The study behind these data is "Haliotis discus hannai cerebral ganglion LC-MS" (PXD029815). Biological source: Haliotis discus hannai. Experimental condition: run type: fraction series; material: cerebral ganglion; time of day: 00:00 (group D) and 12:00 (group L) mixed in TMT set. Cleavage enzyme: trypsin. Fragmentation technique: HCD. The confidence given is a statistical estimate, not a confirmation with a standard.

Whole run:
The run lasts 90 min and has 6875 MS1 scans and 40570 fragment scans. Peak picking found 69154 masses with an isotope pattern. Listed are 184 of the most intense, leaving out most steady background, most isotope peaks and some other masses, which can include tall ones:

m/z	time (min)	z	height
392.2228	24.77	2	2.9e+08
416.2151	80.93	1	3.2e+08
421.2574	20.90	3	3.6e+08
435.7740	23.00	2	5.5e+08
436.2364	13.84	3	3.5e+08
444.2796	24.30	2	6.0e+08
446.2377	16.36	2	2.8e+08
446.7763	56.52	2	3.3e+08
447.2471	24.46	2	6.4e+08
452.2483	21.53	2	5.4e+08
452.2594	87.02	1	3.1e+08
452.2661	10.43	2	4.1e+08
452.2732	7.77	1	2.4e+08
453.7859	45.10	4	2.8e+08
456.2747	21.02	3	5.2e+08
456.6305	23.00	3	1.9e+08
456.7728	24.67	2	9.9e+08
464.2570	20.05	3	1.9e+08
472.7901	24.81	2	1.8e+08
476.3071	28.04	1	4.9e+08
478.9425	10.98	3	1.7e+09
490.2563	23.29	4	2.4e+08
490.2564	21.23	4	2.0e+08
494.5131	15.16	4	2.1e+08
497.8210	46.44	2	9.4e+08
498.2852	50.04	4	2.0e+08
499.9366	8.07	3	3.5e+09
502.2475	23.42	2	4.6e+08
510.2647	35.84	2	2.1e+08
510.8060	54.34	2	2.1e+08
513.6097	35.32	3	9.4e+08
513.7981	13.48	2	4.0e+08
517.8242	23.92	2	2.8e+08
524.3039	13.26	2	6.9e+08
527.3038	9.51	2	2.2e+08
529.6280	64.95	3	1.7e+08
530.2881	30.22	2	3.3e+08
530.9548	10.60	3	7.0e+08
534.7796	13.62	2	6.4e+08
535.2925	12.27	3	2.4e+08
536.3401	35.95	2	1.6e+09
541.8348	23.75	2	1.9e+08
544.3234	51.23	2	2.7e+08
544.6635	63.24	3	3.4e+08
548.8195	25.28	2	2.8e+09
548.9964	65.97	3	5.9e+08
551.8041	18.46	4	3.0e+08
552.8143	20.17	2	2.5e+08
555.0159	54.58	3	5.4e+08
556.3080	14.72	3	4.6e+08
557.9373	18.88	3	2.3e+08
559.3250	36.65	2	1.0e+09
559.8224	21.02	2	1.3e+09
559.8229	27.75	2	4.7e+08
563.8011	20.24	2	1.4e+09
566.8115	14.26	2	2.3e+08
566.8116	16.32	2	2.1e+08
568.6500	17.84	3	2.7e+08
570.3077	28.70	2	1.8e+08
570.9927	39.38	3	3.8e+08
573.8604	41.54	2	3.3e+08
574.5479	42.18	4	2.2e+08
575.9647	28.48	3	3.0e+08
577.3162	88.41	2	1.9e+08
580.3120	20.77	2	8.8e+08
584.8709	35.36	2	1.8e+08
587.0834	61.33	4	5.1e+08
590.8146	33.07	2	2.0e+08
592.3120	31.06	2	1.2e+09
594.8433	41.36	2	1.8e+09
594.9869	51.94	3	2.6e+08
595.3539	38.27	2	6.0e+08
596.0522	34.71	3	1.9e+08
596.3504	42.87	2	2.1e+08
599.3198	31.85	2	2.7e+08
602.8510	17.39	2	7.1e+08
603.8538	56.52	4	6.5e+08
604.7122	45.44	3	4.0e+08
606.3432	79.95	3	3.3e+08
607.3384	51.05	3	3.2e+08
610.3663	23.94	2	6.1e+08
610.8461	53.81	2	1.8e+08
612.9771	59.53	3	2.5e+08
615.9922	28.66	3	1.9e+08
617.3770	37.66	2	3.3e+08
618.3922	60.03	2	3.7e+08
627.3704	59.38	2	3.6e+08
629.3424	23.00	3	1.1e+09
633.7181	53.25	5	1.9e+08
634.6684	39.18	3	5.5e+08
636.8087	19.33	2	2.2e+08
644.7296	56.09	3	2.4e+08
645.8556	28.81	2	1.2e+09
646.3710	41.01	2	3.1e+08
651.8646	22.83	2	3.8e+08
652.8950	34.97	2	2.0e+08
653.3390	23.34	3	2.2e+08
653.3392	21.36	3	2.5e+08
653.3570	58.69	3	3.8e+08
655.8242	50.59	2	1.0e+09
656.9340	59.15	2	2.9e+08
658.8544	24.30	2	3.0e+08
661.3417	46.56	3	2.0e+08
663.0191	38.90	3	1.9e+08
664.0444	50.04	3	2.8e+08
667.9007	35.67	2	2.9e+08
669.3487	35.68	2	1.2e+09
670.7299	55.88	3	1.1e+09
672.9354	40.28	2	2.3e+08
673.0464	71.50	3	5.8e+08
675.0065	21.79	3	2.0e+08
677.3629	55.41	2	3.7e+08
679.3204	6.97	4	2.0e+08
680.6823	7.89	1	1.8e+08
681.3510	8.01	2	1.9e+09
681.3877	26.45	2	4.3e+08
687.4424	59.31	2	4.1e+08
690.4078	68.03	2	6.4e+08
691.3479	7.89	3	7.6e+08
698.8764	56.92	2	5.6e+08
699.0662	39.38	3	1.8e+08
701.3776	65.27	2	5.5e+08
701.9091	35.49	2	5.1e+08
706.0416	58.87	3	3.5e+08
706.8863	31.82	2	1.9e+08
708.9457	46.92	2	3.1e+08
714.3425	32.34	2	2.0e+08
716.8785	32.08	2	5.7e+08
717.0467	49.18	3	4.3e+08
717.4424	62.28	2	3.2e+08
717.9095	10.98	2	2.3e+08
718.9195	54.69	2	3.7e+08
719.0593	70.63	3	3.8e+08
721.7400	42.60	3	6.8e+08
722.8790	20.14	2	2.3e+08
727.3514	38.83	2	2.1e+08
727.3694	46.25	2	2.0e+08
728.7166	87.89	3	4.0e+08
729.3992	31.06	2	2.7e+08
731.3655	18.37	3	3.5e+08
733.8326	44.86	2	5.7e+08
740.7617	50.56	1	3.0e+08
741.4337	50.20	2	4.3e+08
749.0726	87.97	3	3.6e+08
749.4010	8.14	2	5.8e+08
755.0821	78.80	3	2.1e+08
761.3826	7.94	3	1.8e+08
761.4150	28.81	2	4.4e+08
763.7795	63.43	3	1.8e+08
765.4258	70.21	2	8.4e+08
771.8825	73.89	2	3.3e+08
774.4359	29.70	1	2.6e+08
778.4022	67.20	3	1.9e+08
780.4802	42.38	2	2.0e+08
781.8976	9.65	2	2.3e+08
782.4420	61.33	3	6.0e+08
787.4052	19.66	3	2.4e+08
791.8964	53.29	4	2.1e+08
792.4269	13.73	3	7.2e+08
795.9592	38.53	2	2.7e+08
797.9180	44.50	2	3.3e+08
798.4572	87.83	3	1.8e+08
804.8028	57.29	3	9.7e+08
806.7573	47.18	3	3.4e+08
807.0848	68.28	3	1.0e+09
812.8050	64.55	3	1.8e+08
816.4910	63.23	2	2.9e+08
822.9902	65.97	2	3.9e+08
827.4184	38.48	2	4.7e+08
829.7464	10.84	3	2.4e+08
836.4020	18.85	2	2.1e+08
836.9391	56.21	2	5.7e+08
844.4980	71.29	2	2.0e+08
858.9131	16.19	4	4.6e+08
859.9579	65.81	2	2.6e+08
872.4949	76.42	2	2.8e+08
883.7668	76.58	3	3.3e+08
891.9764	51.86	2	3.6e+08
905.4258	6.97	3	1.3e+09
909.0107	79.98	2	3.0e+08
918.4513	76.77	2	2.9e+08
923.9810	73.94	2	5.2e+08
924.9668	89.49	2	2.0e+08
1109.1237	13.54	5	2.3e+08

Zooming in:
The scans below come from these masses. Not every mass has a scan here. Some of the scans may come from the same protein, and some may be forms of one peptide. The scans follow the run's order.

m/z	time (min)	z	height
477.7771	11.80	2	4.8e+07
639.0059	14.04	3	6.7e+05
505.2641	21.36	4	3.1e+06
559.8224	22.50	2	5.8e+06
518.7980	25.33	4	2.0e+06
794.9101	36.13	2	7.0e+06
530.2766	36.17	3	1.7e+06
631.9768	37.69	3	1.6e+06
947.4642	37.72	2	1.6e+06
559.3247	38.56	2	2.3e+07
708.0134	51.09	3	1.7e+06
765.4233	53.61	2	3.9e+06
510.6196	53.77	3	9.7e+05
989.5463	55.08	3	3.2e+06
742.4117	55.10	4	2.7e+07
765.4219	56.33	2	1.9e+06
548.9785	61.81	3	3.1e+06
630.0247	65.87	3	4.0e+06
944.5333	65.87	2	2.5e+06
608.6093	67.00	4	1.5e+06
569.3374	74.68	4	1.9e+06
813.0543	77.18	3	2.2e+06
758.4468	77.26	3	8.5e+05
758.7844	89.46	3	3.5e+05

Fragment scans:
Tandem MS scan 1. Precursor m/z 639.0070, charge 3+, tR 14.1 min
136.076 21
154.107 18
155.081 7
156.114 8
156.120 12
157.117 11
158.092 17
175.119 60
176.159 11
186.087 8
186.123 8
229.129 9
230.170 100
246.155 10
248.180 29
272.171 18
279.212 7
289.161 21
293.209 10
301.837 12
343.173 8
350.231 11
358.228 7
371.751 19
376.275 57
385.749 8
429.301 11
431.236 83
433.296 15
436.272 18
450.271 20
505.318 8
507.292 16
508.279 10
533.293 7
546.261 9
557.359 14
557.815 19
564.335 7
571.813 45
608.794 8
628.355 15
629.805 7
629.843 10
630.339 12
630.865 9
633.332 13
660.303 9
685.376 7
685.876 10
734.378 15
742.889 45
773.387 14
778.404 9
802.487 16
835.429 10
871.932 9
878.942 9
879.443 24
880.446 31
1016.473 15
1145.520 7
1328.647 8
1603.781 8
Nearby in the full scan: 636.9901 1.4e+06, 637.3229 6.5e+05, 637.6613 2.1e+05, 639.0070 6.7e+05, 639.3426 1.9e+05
Putative IDs: {"ARK[TMT6plex]NAENELNDANAR": "90%"}
Fragment matches: 158.09: y1-NH3+ | 175.12: y1+ | 186.09: NA internal | 229.13: y2-NH3+ | 230.17: whole tag | 246.16: y2+ | 293.21: b3++ | 343.17: y3-NH3+ | 350.23: b4++ | 385.75: b5++ | 431.24: y4+ | 450.27: b6++ | 507.29: b7++ | 546.26: y5+ | 571.81: b8++ | 628.36: b9++ | 633.33: prec-NH3+++ | 660.30: y6+ | 685.38: b10++ | 685.88: b10++ M+1 | 734.38: b11-NH3++ | 742.89: b11++ | 773.39: y7+ | 778.40: b12++ | 835.43: b13++ | 1016.47: y9+ | 1145.52: y10+

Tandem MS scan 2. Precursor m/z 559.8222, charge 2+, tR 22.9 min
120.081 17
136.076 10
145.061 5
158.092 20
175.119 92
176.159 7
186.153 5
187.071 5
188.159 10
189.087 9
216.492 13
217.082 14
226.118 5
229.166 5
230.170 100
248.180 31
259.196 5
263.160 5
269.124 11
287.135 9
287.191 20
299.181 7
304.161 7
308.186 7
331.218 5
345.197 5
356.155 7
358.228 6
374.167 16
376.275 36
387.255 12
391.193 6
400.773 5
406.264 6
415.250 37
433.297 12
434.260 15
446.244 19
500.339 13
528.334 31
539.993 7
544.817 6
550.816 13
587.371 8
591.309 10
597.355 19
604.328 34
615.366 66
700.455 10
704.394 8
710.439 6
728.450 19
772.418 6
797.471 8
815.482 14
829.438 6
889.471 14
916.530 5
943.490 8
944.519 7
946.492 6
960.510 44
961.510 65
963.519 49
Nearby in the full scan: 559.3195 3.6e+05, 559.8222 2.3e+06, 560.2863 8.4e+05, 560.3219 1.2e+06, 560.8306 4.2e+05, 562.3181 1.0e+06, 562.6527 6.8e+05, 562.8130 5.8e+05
Putative IDs: {"[TMT6plex]-GQLSISER": "99%"}
Fragment matches: 158.09: y1-NH3+ | 175.12: y1+ | 189.09: SE-CO internal | 217.08: SE internal | 230.17: whole tag | 259.20: a1+ | 287.14: y2-NH3+ | 287.19: b1+ | 304.16: y2+ | 374.17: y3-NH3+ | 387.26: a2+ | 391.19: y3+ | 415.25: b2+ | 500.34: a3+ | 528.33: b3+ | 550.82: prec-H2O++ | 587.37: a4+ | 591.31: y5+ | 597.36: b4-H2O+ | 615.37: b4+ | 700.46: a5+ | 704.39: y6+ | 710.44: b5-H2O+ | 728.45: b5+ | 797.47: b6-H2O+ | 815.48: b6+ | 916.53: a7+ | 944.52: b7+

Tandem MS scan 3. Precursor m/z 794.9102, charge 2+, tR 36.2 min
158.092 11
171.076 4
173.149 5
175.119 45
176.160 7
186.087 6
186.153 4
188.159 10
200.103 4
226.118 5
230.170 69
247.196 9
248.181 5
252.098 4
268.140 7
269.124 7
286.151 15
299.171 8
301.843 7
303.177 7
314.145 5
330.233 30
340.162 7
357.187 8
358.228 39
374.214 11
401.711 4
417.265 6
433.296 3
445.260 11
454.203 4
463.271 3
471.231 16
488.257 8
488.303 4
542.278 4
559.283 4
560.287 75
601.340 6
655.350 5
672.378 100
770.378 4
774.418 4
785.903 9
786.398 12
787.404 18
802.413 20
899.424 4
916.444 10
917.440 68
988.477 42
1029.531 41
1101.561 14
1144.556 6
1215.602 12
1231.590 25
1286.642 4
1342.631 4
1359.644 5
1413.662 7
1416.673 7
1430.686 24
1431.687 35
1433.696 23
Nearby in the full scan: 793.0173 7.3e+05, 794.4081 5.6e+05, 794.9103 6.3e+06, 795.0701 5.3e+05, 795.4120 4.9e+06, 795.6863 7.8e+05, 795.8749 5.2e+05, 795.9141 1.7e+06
Putative IDs: {"[TMT6plex]-QSDLEDAINAQR": "99%"}
Fragment matches: 158.09: y1-NH3+ | 175.12: y1+ | 186.09: NA internal | 200.10: AQ internal | 230.17: whole tag | 286.15: y2-NH3+ | 299.17: AIN internal | 303.18: y2+ | 314.15: NAQ internal | 330.23: a1+ | 357.19: y3-NH3+ | 358.23: b1+ | 374.21: y3+ | 417.27: a2+ | 445.26: b2+ | 471.23: y4-NH3+ | 488.26: y4+ | 542.28: b3-H2O+ | 560.29: b3+ | 601.34: y5+ | 672.38: y6+ | 770.38: y7-NH3+ | 774.42: a5+ | 785.90: prec-H2O++ | 786.40: prec-NH3++ | 787.40: y7+ | 802.41: b5+ | 899.42: b6-H2O+ | 916.44: y8+ | 917.44: b6+ | 988.48: b7+ | 1029.53: y9+ | 1101.56: b8+ | 1144.56: y10+ | 1215.60: b9+ | 1231.59: y11+ | 1286.64: b10+

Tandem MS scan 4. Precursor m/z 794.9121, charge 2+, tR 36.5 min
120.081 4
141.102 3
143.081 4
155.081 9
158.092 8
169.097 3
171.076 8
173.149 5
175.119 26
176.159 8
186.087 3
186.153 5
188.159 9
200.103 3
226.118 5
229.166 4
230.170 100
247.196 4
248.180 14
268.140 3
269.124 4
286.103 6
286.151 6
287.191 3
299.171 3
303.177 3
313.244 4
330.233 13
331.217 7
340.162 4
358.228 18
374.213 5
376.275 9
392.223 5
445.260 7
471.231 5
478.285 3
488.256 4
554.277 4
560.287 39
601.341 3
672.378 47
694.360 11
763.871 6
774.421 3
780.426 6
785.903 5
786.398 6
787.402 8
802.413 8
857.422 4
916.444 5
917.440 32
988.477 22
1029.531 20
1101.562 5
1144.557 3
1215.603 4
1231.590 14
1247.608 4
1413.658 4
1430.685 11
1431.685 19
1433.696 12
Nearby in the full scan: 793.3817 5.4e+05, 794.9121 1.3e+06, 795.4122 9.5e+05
Same precursor as scan 3 and at about the same time. Shared peaks include that scan's y4+, y5+, y6+, y7+, y8+, y9+, y10+ and y11+.
Putative IDs: {"[TMT6plex]-QSDLEDAINAQR": "99%"}
Fragment matches: 158.09: y1-NH3+ | 175.12: y1+ | 186.09: NA internal | 200.10: AQ internal | 230.17: whole tag | 286.15: y2-NH3+ | 299.17: AIN internal | 303.18: y2+ | 330.23: a1+ | 358.23: b1+ | 374.21: y3+ | 445.26: b2+ | 471.23: y4-NH3+ | 488.26: y4+ | 560.29: b3+ | 601.34: y5+ | 672.38: y6+ | 774.42: a5+ | 785.90: prec-H2O++ | 786.40: prec-NH3++ | 787.40: y7+ | 802.41: b5+ | 916.44: y8+ | 917.44: b6+ | 988.48: b7+ | 1029.53: y9+ | 1101.56: b8+ | 1144.56: y10+ | 1215.60: b9+ | 1231.59: y11+

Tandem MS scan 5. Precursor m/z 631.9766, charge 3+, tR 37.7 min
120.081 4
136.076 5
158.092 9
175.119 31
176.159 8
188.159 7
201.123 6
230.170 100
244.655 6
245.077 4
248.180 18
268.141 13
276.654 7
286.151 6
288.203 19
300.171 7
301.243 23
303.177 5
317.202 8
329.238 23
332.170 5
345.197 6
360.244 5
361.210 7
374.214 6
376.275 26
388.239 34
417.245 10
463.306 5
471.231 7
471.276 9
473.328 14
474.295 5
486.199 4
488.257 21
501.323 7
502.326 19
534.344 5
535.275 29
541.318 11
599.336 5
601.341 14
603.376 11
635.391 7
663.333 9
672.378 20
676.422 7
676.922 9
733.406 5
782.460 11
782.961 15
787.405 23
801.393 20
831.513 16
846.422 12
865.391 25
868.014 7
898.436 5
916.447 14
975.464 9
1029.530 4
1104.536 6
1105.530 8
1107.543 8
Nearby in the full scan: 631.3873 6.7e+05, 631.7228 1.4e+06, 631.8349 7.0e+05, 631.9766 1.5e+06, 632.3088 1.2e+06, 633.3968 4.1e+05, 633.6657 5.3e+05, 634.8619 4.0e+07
Relative to scan 4, this peptide measures about 305.10 Da heavier. Shared peaks include that scan's y2+, y3+, y4+, y5+, y6+, y7+, y8+ and y9+. Moved by the same mass: scan 4's b1+ to 663.33 (b4+ here), b3+ to 865.39 (b6+ here).
Putative IDs: {"[TMT6plex]-SAM[Oxidation]QSDLEDAINAQR": "99%"}
Fragment matches: 158.09: y1-NH3+ | 175.12: y1+ | 230.17: whole tag | 286.15: y2-NH3+ | 303.18: y2+ | 317.20: b1+ | 360.24: a2+ | 374.21: y3+ | 388.24: b2+ | 471.23: y4-NH3+ | 471.28: b3-CH4SO+ | 488.26: y4+ | 535.28: b3+ | 599.34: b4-CH4SO+ | 601.34: y5+ | 663.33: b4+ | 672.38: y6+ | 787.41: y7+ | 801.39: b6-CH4SO+ | 865.39: b6+ | 898.44: y8-H2O+ | 916.45: y8+ | 1029.53: y9+

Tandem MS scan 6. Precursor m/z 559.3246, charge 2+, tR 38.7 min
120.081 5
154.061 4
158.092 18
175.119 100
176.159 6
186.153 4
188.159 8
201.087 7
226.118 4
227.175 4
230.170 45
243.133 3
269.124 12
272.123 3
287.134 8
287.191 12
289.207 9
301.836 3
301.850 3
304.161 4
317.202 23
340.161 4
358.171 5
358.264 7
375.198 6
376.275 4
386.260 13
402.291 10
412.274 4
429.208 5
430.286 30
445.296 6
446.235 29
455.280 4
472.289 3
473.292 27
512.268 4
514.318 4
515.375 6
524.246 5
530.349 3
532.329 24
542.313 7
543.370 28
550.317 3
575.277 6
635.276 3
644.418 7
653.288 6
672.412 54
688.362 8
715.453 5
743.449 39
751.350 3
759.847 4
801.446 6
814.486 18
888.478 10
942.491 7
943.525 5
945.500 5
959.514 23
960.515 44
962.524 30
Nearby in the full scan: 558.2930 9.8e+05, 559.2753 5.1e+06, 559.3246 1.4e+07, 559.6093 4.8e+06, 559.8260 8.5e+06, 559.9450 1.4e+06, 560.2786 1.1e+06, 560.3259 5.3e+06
Putative IDs: {"[TMT6plex]-SLLEAAER": "99%"}
Fragment matches: 158.09: y1-NH3+ | 175.12: y1+ | 201.09: EA internal | 227.18: LL internal | 230.17: whole tag | 243.13: LE internal | 272.12: EAA internal | 287.13: y2-NH3+ | 289.21: a1+ | 304.16: y2+ | 317.20: b1+ | 358.17: y3-NH3+ | 375.20: y3+ | 402.29: a2+ | 412.27: b2-H2O+ | 429.21: y4-NH3+ | 430.29: b2+ | 446.24: y4+ | 515.38: a3+ | 543.37: b3+ | 550.32: prec-H2O++ | 575.28: y5+ | 644.42: a4+ | 672.41: b4+ | 688.36: y6+ | 715.45: a5+ | 743.45: b5+ | 801.45: y7+ | 814.49: b6+ | 943.53: b7+

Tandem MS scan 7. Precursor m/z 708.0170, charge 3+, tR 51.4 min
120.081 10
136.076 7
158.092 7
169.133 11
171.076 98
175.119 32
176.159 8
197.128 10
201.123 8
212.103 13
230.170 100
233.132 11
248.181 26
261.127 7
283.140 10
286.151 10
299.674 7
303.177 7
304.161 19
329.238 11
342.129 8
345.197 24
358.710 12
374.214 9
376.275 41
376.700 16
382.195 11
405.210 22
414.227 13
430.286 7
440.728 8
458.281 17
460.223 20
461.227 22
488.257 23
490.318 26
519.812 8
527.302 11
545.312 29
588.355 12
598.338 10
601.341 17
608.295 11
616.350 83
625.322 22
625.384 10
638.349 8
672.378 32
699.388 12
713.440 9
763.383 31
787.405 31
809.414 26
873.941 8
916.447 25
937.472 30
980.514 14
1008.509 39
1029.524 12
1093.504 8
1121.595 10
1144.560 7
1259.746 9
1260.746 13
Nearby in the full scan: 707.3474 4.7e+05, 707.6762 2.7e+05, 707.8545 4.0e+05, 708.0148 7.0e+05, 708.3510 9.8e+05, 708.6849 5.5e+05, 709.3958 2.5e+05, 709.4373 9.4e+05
Compared with scan 5, the neutral mass is about 228.12 Da heavier. The peaks in common include that scan's y2+, y3+, y4+, y5+, y6+, y7+, y8+ and y9+. Moved by the same mass: scan 5's b1+ to 545.31 (b3+ here), b2+ to 616.35 (b4+ here), b3+ to 763.38 (b5+ here), b6+ to 1093.50 (b8+ here).
Putative IDs: {"[TMT6plex]-DISAM[Oxidation]QSDLEDAINAQR": "99%"}
Fragment matches: 158.09: y1-NH3+ | 175.12: y1+ | 230.17: whole tag | 286.15: y2-NH3+ | 303.18: y2+ | 345.20: b1+ | 374.21: y3+ | 430.29: a2+ | 458.28: b2+ | 488.26: y4+ | 527.30: b3-H2O+ | 545.31: b3+ | 588.36: a4+ | 598.34: b4-H2O+ | 601.34: y5+ | 616.35: b4+ | 672.38: y6+ | 699.39: b5-CH4SO+ | 763.38: b5+ | 787.41: y7+ | 916.45: y8+ | 1029.52: y9+ | 1093.50: b8+ | 1144.56: y10+

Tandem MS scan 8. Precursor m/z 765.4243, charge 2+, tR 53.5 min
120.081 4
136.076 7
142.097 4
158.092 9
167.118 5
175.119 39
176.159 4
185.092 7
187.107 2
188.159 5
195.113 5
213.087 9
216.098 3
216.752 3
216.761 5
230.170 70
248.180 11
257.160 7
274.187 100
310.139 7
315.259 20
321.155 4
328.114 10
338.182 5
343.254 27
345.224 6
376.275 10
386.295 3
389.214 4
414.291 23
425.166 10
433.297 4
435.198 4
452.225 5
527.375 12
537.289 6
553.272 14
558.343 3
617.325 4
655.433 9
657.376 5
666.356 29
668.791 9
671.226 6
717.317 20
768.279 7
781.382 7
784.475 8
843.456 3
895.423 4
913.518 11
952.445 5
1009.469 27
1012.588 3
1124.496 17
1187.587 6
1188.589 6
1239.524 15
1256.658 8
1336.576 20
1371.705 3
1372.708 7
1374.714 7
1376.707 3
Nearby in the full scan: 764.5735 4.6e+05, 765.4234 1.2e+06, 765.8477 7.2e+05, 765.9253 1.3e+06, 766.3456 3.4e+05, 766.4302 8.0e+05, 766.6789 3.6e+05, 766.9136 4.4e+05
Putative IDs: {"[TMT6plex]-IALQQ[Deamidated]EVEDVR": "98%"}
Fragment matches: 158.09: y1-NH3+ | 175.12: y1+ | 230.17: whole tag | 257.16: y2-NH3+ | 274.19: y2+ | 315.26: a1+ | 343.25: b1+ | 386.30: a2+ | 389.21: y3+ | 414.29: b2+ | 527.38: b3+ | 617.33: y5+ | 655.43: b4+ | 784.48: b5+ | 913.52: b6+ | 1012.59: b7+ | 1187.59: y10+ | 1188.59: y10+ M+1 | 1256.66: b9+

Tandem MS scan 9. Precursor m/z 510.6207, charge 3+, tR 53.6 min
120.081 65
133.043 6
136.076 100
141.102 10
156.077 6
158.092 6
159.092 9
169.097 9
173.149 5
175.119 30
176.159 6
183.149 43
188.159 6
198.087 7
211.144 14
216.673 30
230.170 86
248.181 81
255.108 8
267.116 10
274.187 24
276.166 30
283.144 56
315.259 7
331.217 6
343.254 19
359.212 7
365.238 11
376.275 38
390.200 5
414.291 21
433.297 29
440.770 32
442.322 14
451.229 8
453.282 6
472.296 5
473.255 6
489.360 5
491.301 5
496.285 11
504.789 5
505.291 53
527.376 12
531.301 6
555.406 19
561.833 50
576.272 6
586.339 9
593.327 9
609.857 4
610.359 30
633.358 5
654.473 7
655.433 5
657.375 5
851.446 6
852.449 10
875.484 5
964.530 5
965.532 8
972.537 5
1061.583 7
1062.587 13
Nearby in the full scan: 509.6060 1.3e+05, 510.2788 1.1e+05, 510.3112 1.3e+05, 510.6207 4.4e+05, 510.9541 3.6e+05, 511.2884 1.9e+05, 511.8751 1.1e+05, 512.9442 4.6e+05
Putative IDs: {"[TMT6plex]-IALQQEVEDVR picked at isotope +1": "45%"}
Fragment matches: 158.09: y1-NH3+ | 175.12: y1+ | 230.17: whole tag | 274.19: y2+ | 315.26: a1+ | 343.25: b1+ | 414.29: b2+ | 527.38: b3+ | 655.43: b4+

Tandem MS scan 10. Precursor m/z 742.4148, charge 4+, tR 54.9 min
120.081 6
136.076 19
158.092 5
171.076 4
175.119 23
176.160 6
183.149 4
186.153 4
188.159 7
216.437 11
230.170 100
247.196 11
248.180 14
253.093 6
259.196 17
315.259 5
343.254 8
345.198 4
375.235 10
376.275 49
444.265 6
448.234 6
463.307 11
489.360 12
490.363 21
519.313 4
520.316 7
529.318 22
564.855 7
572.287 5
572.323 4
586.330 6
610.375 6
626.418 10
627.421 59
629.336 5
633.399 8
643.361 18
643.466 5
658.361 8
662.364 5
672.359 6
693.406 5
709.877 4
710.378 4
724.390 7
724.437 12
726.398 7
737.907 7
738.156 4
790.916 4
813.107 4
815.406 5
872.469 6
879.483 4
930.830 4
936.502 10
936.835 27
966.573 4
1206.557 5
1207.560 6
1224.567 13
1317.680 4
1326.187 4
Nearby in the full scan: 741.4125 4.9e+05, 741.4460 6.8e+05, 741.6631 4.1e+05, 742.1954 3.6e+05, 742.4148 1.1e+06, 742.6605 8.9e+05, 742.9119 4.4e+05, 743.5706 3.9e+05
Putative IDs: {"[TMT6plex]-LADELK[TMT6plex]QEQENYK[TMT6plex]NAESLR picked at isotope +1": "85%"}
Fragment matches: 136.08: imm(Y) | 158.09: y1-NH3+ | 175.12: y1+ | 230.17: whole tag | 315.26: a1+ | 343.25: b1+ | 375.24: y3+ | 529.32: b3+ | 564.86: b6++ | 658.36: b4+ | 662.36: y9++ | 693.41: b8++ | 737.91: prec-NH3++++ | 738.16: prec-NH3++++ M+1 | 790.92: y11++ | 813.11: y16+++

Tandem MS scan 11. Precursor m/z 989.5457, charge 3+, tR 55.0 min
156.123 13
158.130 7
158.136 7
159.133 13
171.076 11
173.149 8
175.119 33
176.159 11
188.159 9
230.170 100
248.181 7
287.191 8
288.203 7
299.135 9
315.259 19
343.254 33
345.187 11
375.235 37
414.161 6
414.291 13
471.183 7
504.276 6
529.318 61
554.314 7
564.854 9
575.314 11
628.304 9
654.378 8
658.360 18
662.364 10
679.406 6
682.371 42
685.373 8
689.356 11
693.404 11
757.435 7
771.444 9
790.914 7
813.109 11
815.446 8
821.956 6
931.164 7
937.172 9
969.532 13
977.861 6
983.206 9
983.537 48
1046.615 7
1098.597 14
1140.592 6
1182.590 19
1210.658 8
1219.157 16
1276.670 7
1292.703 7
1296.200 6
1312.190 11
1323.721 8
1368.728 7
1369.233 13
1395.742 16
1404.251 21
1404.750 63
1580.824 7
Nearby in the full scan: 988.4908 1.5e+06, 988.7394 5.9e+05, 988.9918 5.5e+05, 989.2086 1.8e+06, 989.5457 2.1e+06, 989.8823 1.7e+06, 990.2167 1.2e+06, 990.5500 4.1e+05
Putative IDs: {"[TMT6plex]-LADELK[TMT6plex]QEQENYK[TMT6plex]NAESLR picked at isotope +1": "99%"}
Fragment matches: 175.12: y1+ | 230.17: whole tag | 288.20: y2+ | 315.26: a1+ | 343.25: b1+ | 375.24: y3+ | 414.29: b2+ | 504.28: y4+ | 529.32: b3+ | 564.85: b6++ | 575.31: y5+ | 658.36: b4+ | 662.36: y9++ | 689.36: y6+ | 693.40: b8++ | 757.44: b9++ | 771.44: b5+ | 790.91: y11++ | 813.11: y16+++ | 821.96: b10++ | 983.21: prec-H2O+++ | 983.54: prec-NH3+++ | 1046.62: y7+ | 1219.16: y16++ | 1276.67: y17++ | 1296.20: b16++ | 1312.19: y18++ | 1323.72: y9+ | 1580.82: y11+

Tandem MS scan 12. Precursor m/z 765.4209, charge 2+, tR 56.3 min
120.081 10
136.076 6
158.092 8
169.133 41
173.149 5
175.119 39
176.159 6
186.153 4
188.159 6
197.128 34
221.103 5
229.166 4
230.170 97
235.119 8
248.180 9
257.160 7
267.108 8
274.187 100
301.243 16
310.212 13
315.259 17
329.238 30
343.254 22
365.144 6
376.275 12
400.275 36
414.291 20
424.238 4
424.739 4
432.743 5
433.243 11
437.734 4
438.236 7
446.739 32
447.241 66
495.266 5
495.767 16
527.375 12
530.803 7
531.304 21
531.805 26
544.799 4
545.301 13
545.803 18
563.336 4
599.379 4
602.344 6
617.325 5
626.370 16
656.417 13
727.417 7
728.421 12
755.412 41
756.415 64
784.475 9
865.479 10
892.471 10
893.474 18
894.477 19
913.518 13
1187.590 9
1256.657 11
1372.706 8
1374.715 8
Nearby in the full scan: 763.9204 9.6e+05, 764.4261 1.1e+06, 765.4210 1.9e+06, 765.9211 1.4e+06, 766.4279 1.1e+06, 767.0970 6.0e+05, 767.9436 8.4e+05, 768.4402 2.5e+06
Same precursor as scan 8, but 3 min later. A modification may sit on another residue here, which would move the fragments between the two sites. Shared peaks include that scan's b3+, b5+, b6+, b9+, y1+, y2+, y5+ and y10+.
Putative IDs: {"[TMT6plex]-IALQ[Deamidated]QEVEDVR": "98%"}
Fragment matches: 158.09: y1-NH3+ | 175.12: y1+ | 230.17: whole tag | 257.16: y2-NH3+ | 274.19: y2+ | 315.26: a1+ | 343.25: b1+ | 414.29: b2+ | 527.38: b3+ | 617.33: y5+ | 656.42: b4+ | 756.42: prec-H2O++ | 784.48: b5+ | 913.52: b6+ | 1187.59: y10+ | 1256.66: b9+

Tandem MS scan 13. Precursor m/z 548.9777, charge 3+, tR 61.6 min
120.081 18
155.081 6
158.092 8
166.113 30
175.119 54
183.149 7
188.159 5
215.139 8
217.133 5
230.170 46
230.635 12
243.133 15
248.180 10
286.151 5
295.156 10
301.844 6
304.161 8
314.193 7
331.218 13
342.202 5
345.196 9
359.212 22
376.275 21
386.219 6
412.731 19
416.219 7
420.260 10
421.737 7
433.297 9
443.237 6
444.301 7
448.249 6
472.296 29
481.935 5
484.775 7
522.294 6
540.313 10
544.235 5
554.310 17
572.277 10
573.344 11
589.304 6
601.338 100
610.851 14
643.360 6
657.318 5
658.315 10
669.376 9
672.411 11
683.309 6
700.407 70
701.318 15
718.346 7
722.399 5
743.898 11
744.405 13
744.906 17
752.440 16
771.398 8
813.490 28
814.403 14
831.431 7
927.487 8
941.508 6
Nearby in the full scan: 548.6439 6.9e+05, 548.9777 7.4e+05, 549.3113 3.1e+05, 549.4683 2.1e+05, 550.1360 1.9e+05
Putative IDs: {"[TMT6plex]-ELEVLLEEERR picked at isotope +1": "99%"}
Fragment matches: 158.09: y1-NH3+ | 166.11: y2++ | 175.12: y1+ | 215.14: LE-CO internal | 230.17: whole tag | 230.64: y3++ | 243.13: LE internal | 286.15: y4-H2O++ | 295.16: y4++ | 314.19: y2-NH3+ | 331.22: y2+ | 342.20: LEV internal | 359.21: b1+ | 416.22: y6++ | 443.24: y3-NH3+ | 444.30: a2+ | 472.30: b2+ | 522.29: y8++ | 544.24: EEER internal | 572.28: y4-NH3+ | 573.34: a3+ | 589.30: y4+ | 601.34: b3+ | 643.36: y10++ | 672.41: a4+ | 700.41: b4+ | 701.32: y5-NH3+ | 718.35: y5+ | 813.49: b5+ | 814.40: y6-NH3+ | 831.43: y6+ | 927.49: y7-NH3+

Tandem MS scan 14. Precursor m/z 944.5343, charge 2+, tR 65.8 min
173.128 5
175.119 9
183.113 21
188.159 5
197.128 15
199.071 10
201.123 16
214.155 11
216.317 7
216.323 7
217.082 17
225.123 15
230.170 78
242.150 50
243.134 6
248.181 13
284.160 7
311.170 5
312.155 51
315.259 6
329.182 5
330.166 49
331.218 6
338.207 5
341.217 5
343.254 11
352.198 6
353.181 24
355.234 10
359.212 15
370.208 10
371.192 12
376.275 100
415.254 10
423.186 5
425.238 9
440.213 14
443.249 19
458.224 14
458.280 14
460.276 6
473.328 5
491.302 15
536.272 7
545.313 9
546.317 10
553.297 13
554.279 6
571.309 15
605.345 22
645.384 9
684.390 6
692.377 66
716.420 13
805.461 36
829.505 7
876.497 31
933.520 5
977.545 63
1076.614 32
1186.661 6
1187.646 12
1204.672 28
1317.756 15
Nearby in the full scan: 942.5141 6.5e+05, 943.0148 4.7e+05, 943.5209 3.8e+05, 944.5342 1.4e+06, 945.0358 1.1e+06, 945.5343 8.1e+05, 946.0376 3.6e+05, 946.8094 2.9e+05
Putative IDs: {"LSELQIQVTALSNDK[TMT6plex]": "99%"}
Fragment matches: 173.13: a2+ | 183.11: b2-H2O+ | 199.07: SE-H2O internal | 201.12: b2+ | 214.16: LQ-CO internal | 217.08: SE internal | 225.12: EL-H2O internal | 230.17: whole tag | 242.15: LQ internal | 243.13: EL internal | 311.17: QVT-H2O internal | 312.16: b3-H2O+ | 329.18: QVT internal | 330.17: b3+ | 341.22: IQV internal | 353.18: ELQ-H2O internal | 355.23: LQI internal | 370.21: QIQ internal | 371.19: ELQ internal | 376.28: y1+ | 415.25: a4+ | 425.24: b4-H2O+ | 443.25: b4+ | 458.22: SELQ internal | 491.30: y2+ | 553.30: b5-H2O+ | 554.28: b5-NH3+ | 571.31: b5+ | 605.35: y3+ | 684.39: b6+ | 692.38: y4+ | 805.46: y5+ | 876.50: y6+ | 977.55: y7+ | 1076.61: y8+ | 1186.66: y9-H2O+ | 1187.65: y9-NH3+ | 1204.67: y9+ | 1317.76: y10+

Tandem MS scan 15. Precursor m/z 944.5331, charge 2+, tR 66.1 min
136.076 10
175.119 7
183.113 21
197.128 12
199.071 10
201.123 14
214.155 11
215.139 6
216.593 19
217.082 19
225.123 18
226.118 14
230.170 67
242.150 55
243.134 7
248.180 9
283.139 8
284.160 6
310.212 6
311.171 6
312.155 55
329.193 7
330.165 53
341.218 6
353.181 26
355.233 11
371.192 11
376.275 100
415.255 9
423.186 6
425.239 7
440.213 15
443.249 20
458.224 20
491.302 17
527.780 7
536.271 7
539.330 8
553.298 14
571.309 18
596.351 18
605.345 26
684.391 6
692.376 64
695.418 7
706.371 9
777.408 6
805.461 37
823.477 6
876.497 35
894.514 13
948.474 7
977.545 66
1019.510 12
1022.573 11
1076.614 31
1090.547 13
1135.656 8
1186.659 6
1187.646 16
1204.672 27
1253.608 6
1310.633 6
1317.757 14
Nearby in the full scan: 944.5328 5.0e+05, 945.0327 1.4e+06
The same precursor as scan 14 and at about the same time. Shared peaks include scan 14's y3+, y4+, y5+, y6+, y7+, y8+, y9+ and y10+.
Putative IDs: {"LSELQIQVTALSNDK[TMT6plex]": "99%"}
Fragment matches: 183.11: b2-H2O+ | 199.07: SE-H2O internal | 201.12: b2+ | 214.16: LQ-CO internal | 215.14: EL-CO internal | 217.08: SE internal | 225.12: EL-H2O internal | 230.17: whole tag | 242.15: LQ internal | 243.13: EL internal | 312.16: b3-H2O+ | 330.17: b3+ | 341.22: IQV internal | 353.18: ELQ-H2O internal | 355.23: LQI internal | 371.19: ELQ internal | 376.28: y1+ | 415.26: a4+ | 425.24: b4-H2O+ | 443.25: b4+ | 458.22: SELQ internal | 491.30: y2+ | 553.30: b5-H2O+ | 571.31: b5+ | 605.35: y3+ | 684.39: b6+ | 692.38: y4+ | 805.46: y5+ | 876.50: y6+ | 977.55: y7+ | 1076.61: y8+ | 1186.66: y9-H2O+ | 1187.65: y9-NH3+ | 1204.67: y9+ | 1317.76: y10+

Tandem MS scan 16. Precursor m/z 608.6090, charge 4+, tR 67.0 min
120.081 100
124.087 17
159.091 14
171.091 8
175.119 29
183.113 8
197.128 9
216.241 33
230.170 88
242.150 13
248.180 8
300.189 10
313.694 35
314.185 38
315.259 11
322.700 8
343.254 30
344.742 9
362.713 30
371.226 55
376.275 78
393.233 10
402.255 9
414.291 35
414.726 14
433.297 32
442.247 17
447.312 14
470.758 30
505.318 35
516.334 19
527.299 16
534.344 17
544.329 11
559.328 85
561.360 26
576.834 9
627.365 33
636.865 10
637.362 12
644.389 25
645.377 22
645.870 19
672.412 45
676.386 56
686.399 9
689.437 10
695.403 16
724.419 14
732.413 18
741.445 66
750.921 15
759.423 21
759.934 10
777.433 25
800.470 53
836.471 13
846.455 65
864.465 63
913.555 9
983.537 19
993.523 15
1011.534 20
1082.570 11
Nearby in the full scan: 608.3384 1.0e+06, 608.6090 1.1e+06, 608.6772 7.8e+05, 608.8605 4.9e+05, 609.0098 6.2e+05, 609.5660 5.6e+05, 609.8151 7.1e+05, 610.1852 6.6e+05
Putative IDs: {"[TMT6plex]-LSELQIQVTALSN[Deamidated]DK[TMT6plex]RR picked at isotope +1": "90%"}
Fragment matches: 175.12: y1+ | 230.17: whole tag | 315.26: a1+ | 343.25: b1+ | 344.74: y3++ | 402.26: y4++ | 559.33: b3+ | 636.87: y9-H2O++ | 637.36: y9-NH3++ | 645.87: y9++ | 672.41: b4+ | 686.40: y10-H2O++ | 695.40: y10++ | 750.92: y11-NH3++ | 800.47: b5+ | 913.56: b6+

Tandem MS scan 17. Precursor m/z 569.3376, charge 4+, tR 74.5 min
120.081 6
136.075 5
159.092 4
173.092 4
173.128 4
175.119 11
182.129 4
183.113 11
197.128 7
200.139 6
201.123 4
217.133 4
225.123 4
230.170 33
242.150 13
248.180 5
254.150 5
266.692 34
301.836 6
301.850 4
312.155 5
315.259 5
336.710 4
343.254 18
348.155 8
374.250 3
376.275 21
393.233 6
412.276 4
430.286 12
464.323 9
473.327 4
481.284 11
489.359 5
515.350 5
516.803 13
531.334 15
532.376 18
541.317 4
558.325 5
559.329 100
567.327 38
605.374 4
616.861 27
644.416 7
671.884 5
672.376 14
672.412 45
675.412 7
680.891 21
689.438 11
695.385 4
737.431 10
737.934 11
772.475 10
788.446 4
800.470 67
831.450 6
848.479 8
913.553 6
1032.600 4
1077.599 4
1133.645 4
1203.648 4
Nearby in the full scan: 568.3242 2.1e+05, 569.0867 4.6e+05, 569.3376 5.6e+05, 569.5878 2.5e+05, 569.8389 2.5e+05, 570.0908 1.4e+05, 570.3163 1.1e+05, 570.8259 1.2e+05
Putative IDs: {"[TMT6plex]-LSELQIQVTALSNDK[TMT6plex]R picked at isotope +1": "99%"}
Fragment matches: 173.09: TA internal | 173.13: VT-CO internal | 175.12: y1+ | 183.11: VT-H2O internal | 201.12: VT internal | 230.17: whole tag | 242.15: LQ internal | 266.69: y2++ | 315.26: a1+ | 343.25: b1+ | 412.28: b2-H2O+ | 430.29: b2+ | 481.28: y6++ | 515.35: y2-NH3+ | 516.80: y7++ | 531.33: a3+ | 532.38: y2+ | 541.32: b3-H2O+ | 558.33: y8-H2O++ | 559.33: b3+ | 567.33: y8++ | 616.86: y9++ | 644.42: a4+ | 671.88: y10-H2O++ | 672.38: y10-NH3++ | 672.41: b4+ | 680.89: y10++ | 737.43: y11++ | 737.93: y11++ M+1 | 772.48: a5+ | 800.47: b5+ | 831.45: y5-NH3+ | 848.48: y5+ | 913.55: b6+ | 1032.60: y7+ | 1133.65: y8+

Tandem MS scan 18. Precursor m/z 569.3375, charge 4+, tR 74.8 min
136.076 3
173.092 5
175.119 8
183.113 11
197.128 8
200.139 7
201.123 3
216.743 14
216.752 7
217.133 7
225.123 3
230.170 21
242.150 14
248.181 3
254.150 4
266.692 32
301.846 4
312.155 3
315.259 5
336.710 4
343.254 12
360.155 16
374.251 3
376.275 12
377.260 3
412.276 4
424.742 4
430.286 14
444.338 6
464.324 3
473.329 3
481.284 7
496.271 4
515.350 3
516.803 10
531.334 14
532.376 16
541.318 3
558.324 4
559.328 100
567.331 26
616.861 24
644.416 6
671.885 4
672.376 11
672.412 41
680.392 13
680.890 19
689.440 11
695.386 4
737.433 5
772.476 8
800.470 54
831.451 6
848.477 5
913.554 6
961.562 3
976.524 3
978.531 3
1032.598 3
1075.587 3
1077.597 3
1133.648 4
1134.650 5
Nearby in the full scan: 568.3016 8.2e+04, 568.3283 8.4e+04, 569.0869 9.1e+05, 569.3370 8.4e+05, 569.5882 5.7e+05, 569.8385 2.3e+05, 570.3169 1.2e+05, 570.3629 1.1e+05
Putative IDs: {"[TMT6plex]-LSELQIQVTALSNDK[TMT6plex]R picked at isotope +1": "99%"}
Fragment matches: 173.09: TA internal | 175.12: y1+ | 183.11: VT-H2O internal | 201.12: VT internal | 230.17: whole tag | 242.15: LQ internal | 266.69: y2++ | 315.26: a1+ | 343.25: b1+ | 412.28: b2-H2O+ | 424.74: y5++ | 430.29: b2+ | 481.28: y6++ | 515.35: y2-NH3+ | 516.80: y7++ | 531.33: a3+ | 532.38: y2+ | 541.32: b3-H2O+ | 558.32: y8-H2O++ | 559.33: b3+ | 567.33: y8++ | 616.86: y9++ | 644.42: a4+ | 671.89: y10-H2O++ | 672.38: y10-NH3++ | 672.41: b4+ | 680.89: y10++ | 737.43: y11++ | 772.48: a5+ | 800.47: b5+ | 831.45: y5-NH3+ | 848.48: y5+ | 913.55: b6+ | 961.56: y6+ | 1032.60: y7+ | 1133.65: y8+ | 1134.65: y8+ M+1

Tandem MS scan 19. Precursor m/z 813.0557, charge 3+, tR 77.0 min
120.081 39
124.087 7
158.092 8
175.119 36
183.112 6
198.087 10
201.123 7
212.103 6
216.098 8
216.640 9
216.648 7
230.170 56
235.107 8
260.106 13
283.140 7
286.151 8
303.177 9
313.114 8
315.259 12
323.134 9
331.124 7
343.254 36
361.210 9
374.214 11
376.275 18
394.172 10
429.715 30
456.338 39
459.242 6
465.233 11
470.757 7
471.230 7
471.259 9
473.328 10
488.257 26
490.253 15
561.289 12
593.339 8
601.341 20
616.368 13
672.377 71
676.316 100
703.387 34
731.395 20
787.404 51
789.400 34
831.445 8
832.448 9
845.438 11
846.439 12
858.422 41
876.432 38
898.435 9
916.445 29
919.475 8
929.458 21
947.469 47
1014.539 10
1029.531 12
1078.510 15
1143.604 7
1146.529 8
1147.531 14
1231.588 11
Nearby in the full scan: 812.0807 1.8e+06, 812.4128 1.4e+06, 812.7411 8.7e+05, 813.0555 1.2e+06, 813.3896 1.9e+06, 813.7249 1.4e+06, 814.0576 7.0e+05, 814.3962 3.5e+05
Relative to scan 4, the neutral mass is about 848.34 Da heavier. The peaks in common include scan 4's y3+, y4+, y5+, y6+, y7+, y8+, y9+ and y11+.
Putative IDs: {"[TMT6plex]-MEADISAMQSDLEDAINAQR": "99%"}
Fragment matches: 158.09: y1-NH3+ | 175.12: y1+ | 183.11: IS-H2O internal | 198.09: QS-H2O internal | 201.12: IS internal | 216.10: QS internal | 230.17: whole tag | 260.11: MQ internal | 286.15: y2-NH3+ | 303.18: y2+ | 313.11: QSD-H2O internal | 331.12: QSD internal | 361.21: b1+ | 374.21: y3+ | 471.23: y4-NH3+ | 488.26: y4+ | 490.25: b2+ | 561.29: b3+ | 601.34: y5+ | 672.38: y6+ | 676.32: b4+ | 787.40: y7+ | 789.40: b5+ | 858.42: b6-H2O+ | 876.43: b6+ | 898.44: y8-H2O+ | 916.45: y8+ | 919.48: a7+ | 929.46: b7-H2O+ | 947.47: b7+ | 1029.53: y9+ | 1078.51: b8+ | 1231.59: y11+

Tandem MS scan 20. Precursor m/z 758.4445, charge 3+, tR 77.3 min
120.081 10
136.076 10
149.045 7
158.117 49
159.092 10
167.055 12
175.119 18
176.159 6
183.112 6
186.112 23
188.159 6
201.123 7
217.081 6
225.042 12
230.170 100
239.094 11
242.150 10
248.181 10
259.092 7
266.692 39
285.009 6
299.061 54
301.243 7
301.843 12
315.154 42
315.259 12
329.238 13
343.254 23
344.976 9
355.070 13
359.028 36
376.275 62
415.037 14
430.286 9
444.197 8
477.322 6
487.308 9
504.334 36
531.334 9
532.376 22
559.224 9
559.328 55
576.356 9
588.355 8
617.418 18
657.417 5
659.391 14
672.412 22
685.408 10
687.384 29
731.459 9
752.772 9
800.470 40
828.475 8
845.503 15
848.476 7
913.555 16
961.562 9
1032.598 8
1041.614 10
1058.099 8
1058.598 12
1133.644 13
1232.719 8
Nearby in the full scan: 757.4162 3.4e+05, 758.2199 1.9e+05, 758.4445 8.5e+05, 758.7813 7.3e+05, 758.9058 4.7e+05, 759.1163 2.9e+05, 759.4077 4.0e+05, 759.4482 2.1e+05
Putative IDs: {"[TMT6plex]-LSELQIQVTALSNDK[TMT6plex]R": "99%"}
Fragment matches: 175.12: y1+ | 230.17: whole tag | 266.69: y2++ | 315.26: a1+ | 343.25: b1+ | 430.29: b2+ | 531.33: a3+ | 532.38: y2+ | 559.33: b3+ | 672.41: b4+ | 752.77: prec-NH3+++ | 800.47: b5+ | 848.48: y5+ | 913.56: b6+ | 961.56: y6+ | 1032.60: y7+ | 1041.61: b7+ | 1133.64: y8+ | 1232.72: y9+

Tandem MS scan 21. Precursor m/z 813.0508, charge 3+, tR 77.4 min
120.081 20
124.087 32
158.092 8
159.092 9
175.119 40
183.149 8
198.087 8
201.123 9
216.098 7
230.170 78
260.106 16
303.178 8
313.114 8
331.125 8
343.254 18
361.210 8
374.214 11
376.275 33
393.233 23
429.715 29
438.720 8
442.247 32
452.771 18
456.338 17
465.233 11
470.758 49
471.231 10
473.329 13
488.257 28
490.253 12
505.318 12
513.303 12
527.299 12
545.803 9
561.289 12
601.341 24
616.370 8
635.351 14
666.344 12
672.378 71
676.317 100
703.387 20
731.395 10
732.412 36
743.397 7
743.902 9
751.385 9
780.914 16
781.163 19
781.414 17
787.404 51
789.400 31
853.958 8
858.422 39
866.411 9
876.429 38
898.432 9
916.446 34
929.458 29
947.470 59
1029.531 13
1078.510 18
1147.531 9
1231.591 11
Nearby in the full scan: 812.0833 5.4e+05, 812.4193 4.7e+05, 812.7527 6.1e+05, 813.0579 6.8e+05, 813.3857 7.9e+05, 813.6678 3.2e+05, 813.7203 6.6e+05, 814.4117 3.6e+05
The same precursor as scan 19 and at about the same time. Shared peaks include scan 19's y3+, y4+, y5+, y6+, y7+, y8+, y9+ and y11+.
Putative IDs: {"[TMT6plex]-MEADISAMQSDLEDAINAQR": "90%"}
Fragment matches: 158.09: y1-NH3+ | 175.12: y1+ | 198.09: QS-H2O internal | 201.12: IS internal | 216.10: QS internal | 230.17: whole tag | 260.11: MQ internal | 303.18: y2+ | 313.11: QSD-H2O internal | 331.13: QSD internal | 361.21: b1+ | 374.21: y3+ | 471.23: y4-NH3+ | 488.26: y4+ | 490.25: b2+ | 561.29: b3+ | 601.34: y5+ | 672.38: y6+ | 676.32: b4+ | 787.40: y7+ | 789.40: b5+ | 858.42: b6-H2O+ | 876.43: b6+ | 898.43: y8-H2O+ | 916.45: y8+ | 929.46: b7-H2O+ | 947.47: b7+ | 1029.53: y9+ | 1078.51: b8+ | 1231.59: y11+

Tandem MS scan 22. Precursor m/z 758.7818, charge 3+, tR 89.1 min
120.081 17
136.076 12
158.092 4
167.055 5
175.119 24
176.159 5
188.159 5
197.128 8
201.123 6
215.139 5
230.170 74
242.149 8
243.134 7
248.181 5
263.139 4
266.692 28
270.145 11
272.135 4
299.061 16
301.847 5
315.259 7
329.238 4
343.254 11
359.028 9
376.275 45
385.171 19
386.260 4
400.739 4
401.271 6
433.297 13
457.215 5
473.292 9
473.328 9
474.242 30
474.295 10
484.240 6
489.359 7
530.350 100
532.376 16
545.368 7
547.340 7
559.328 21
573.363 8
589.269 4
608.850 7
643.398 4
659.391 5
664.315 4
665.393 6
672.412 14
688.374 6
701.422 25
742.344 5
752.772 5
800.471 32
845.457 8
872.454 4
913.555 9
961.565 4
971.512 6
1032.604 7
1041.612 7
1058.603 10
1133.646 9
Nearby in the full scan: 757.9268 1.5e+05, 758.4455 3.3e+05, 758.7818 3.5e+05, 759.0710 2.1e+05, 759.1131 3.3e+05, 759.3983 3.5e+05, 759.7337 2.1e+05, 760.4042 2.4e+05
Putative IDs: {"[TMT6plex]-LSELQIQVTALSNDK[TMT6plex]R picked at isotope +1": "99%"}
Fragment matches: 158.09: y1-NH3+ | 175.12: y1+ | 230.17: whole tag | 266.69: y2++ | 315.26: a1+ | 343.25: b1+ | 532.38: y2+ | 559.33: b3+ | 672.41: b4+ | 752.77: prec-NH3+++ | 800.47: b5+ | 913.56: b6+ | 961.57: y6+ | 1032.60: y7+ | 1041.61: b7+ | 1133.65: y8+

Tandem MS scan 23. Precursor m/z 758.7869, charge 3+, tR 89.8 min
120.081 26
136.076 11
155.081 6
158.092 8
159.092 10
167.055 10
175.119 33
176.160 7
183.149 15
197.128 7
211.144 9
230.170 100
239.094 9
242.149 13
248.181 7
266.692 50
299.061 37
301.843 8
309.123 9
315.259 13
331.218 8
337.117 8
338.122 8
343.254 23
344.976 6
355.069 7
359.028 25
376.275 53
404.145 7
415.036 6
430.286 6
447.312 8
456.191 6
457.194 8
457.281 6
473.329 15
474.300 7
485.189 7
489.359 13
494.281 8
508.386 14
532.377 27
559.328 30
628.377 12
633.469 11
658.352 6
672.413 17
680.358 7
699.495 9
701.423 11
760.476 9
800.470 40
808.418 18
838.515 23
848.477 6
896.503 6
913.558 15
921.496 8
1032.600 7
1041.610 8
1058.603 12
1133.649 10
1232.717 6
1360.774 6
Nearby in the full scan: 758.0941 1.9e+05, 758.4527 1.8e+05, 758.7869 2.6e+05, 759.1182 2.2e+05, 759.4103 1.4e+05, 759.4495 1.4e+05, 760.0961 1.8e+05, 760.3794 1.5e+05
Putative IDs: {"[TMT6plex]-LSELQIQVTALSNDK[TMT6plex]R picked at isotope +1": "90%"}
Fragment matches: 158.09: y1-NH3+ | 175.12: y1+ | 230.17: whole tag | 266.69: y2++ | 315.26: a1+ | 343.25: b1+ | 430.29: b2+ | 532.38: y2+ | 559.33: b3+ | 672.41: b4+ | 800.47: b5+ | 848.48: y5+ | 913.56: b6+ | 1032.60: y7+ | 1041.61: b7+ | 1133.65: y8+ | 1232.72: y9+ | 1360.77: y10+

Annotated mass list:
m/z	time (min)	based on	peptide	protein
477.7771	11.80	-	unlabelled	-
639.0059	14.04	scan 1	ARK[TMT6plex]NAENELNDANAR	Paramyosin (A0A286QYA2)
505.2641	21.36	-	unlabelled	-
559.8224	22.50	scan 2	[TMT6plex]-GQLSISER	Paramyosin (A0A286QYA2)
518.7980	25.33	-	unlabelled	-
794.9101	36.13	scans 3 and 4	[TMT6plex]-QSDLEDAINAQR	Paramyosin (A0A286QYA2)
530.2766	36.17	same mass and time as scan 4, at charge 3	[TMT6plex]-QSDLEDAINAQR	Paramyosin (A0A286QYA2)
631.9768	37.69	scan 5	[TMT6plex]-SAM[Oxidation]QSDLEDAINAQR	Paramyosin (A0A286QYA2)
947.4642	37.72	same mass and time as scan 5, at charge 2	[TMT6plex]-SAM[Oxidation]QSDLEDAINAQR	Paramyosin (A0A286QYA2)
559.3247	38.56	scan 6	[TMT6plex]-SLLEAAER	Paramyosin (A0A286QYA2)
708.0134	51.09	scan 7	[TMT6plex]-DISAM[Oxidation]QSDLEDAINAQR	Paramyosin (A0A286QYA2)
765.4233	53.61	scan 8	[TMT6plex]-IALQQ[Deamidated]EVEDVR	Paramyosin (A0A286QYA2)
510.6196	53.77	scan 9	[TMT6plex]-IALQQEVEDVR picked at isotope +1 (only a guess)	Paramyosin (A0A286QYA2), if the peptide is right
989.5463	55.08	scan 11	[TMT6plex]-LADELK[TMT6plex]QEQENYK[TMT6plex]NAESLR picked at isotope +1	Paramyosin (A0A286QYA2)
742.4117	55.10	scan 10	[TMT6plex]-LADELK[TMT6plex]QEQENYK[TMT6plex]NAESLR picked at isotope +1	Paramyosin (A0A286QYA2)
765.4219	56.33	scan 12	[TMT6plex]-IALQ[Deamidated]QEVEDVR	Paramyosin (A0A286QYA2)
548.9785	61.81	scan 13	[TMT6plex]-ELEVLLEEERR picked at isotope +1	Paramyosin (A0A286QYA2)
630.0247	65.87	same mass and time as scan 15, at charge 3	LSELQIQVTALSNDK[TMT6plex]	Paramyosin (A0A286QYA2)
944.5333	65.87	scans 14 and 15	LSELQIQVTALSNDK[TMT6plex]	Paramyosin (A0A286QYA2)
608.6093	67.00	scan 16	[TMT6plex]-LSELQIQVTALSN[Deamidated]DK[TMT6plex]RR picked at isotope +1	Paramyosin (A0A286QYA2)
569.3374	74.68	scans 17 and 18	[TMT6plex]-LSELQIQVTALSNDK[TMT6plex]R picked at isotope +1	Paramyosin (A0A286QYA2)
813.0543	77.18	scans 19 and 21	[TMT6plex]-MEADISAMQSDLEDAINAQR	Paramyosin (A0A286QYA2)
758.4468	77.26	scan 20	[TMT6plex]-LSELQIQVTALSNDK[TMT6plex]R	Paramyosin (A0A286QYA2)
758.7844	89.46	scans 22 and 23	[TMT6plex]-LSELQIQVTALSNDK[TMT6plex]R picked at isotope +1	Paramyosin (A0A286QYA2)

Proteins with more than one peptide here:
- Scans 1, 2, 3, 4, 5, 6, 7, 8, 10, 11, 12, 13, 14, 15, 16, 17, 18, 19, 20, 21, 22 and 23: 13 peptides of Paramyosin (A0A286QYA2, Haliotis discus). These scans cover residues 575-585, 592-599, 602-672 and 688-706 of its 860 residues. Scan 9 may belong here too.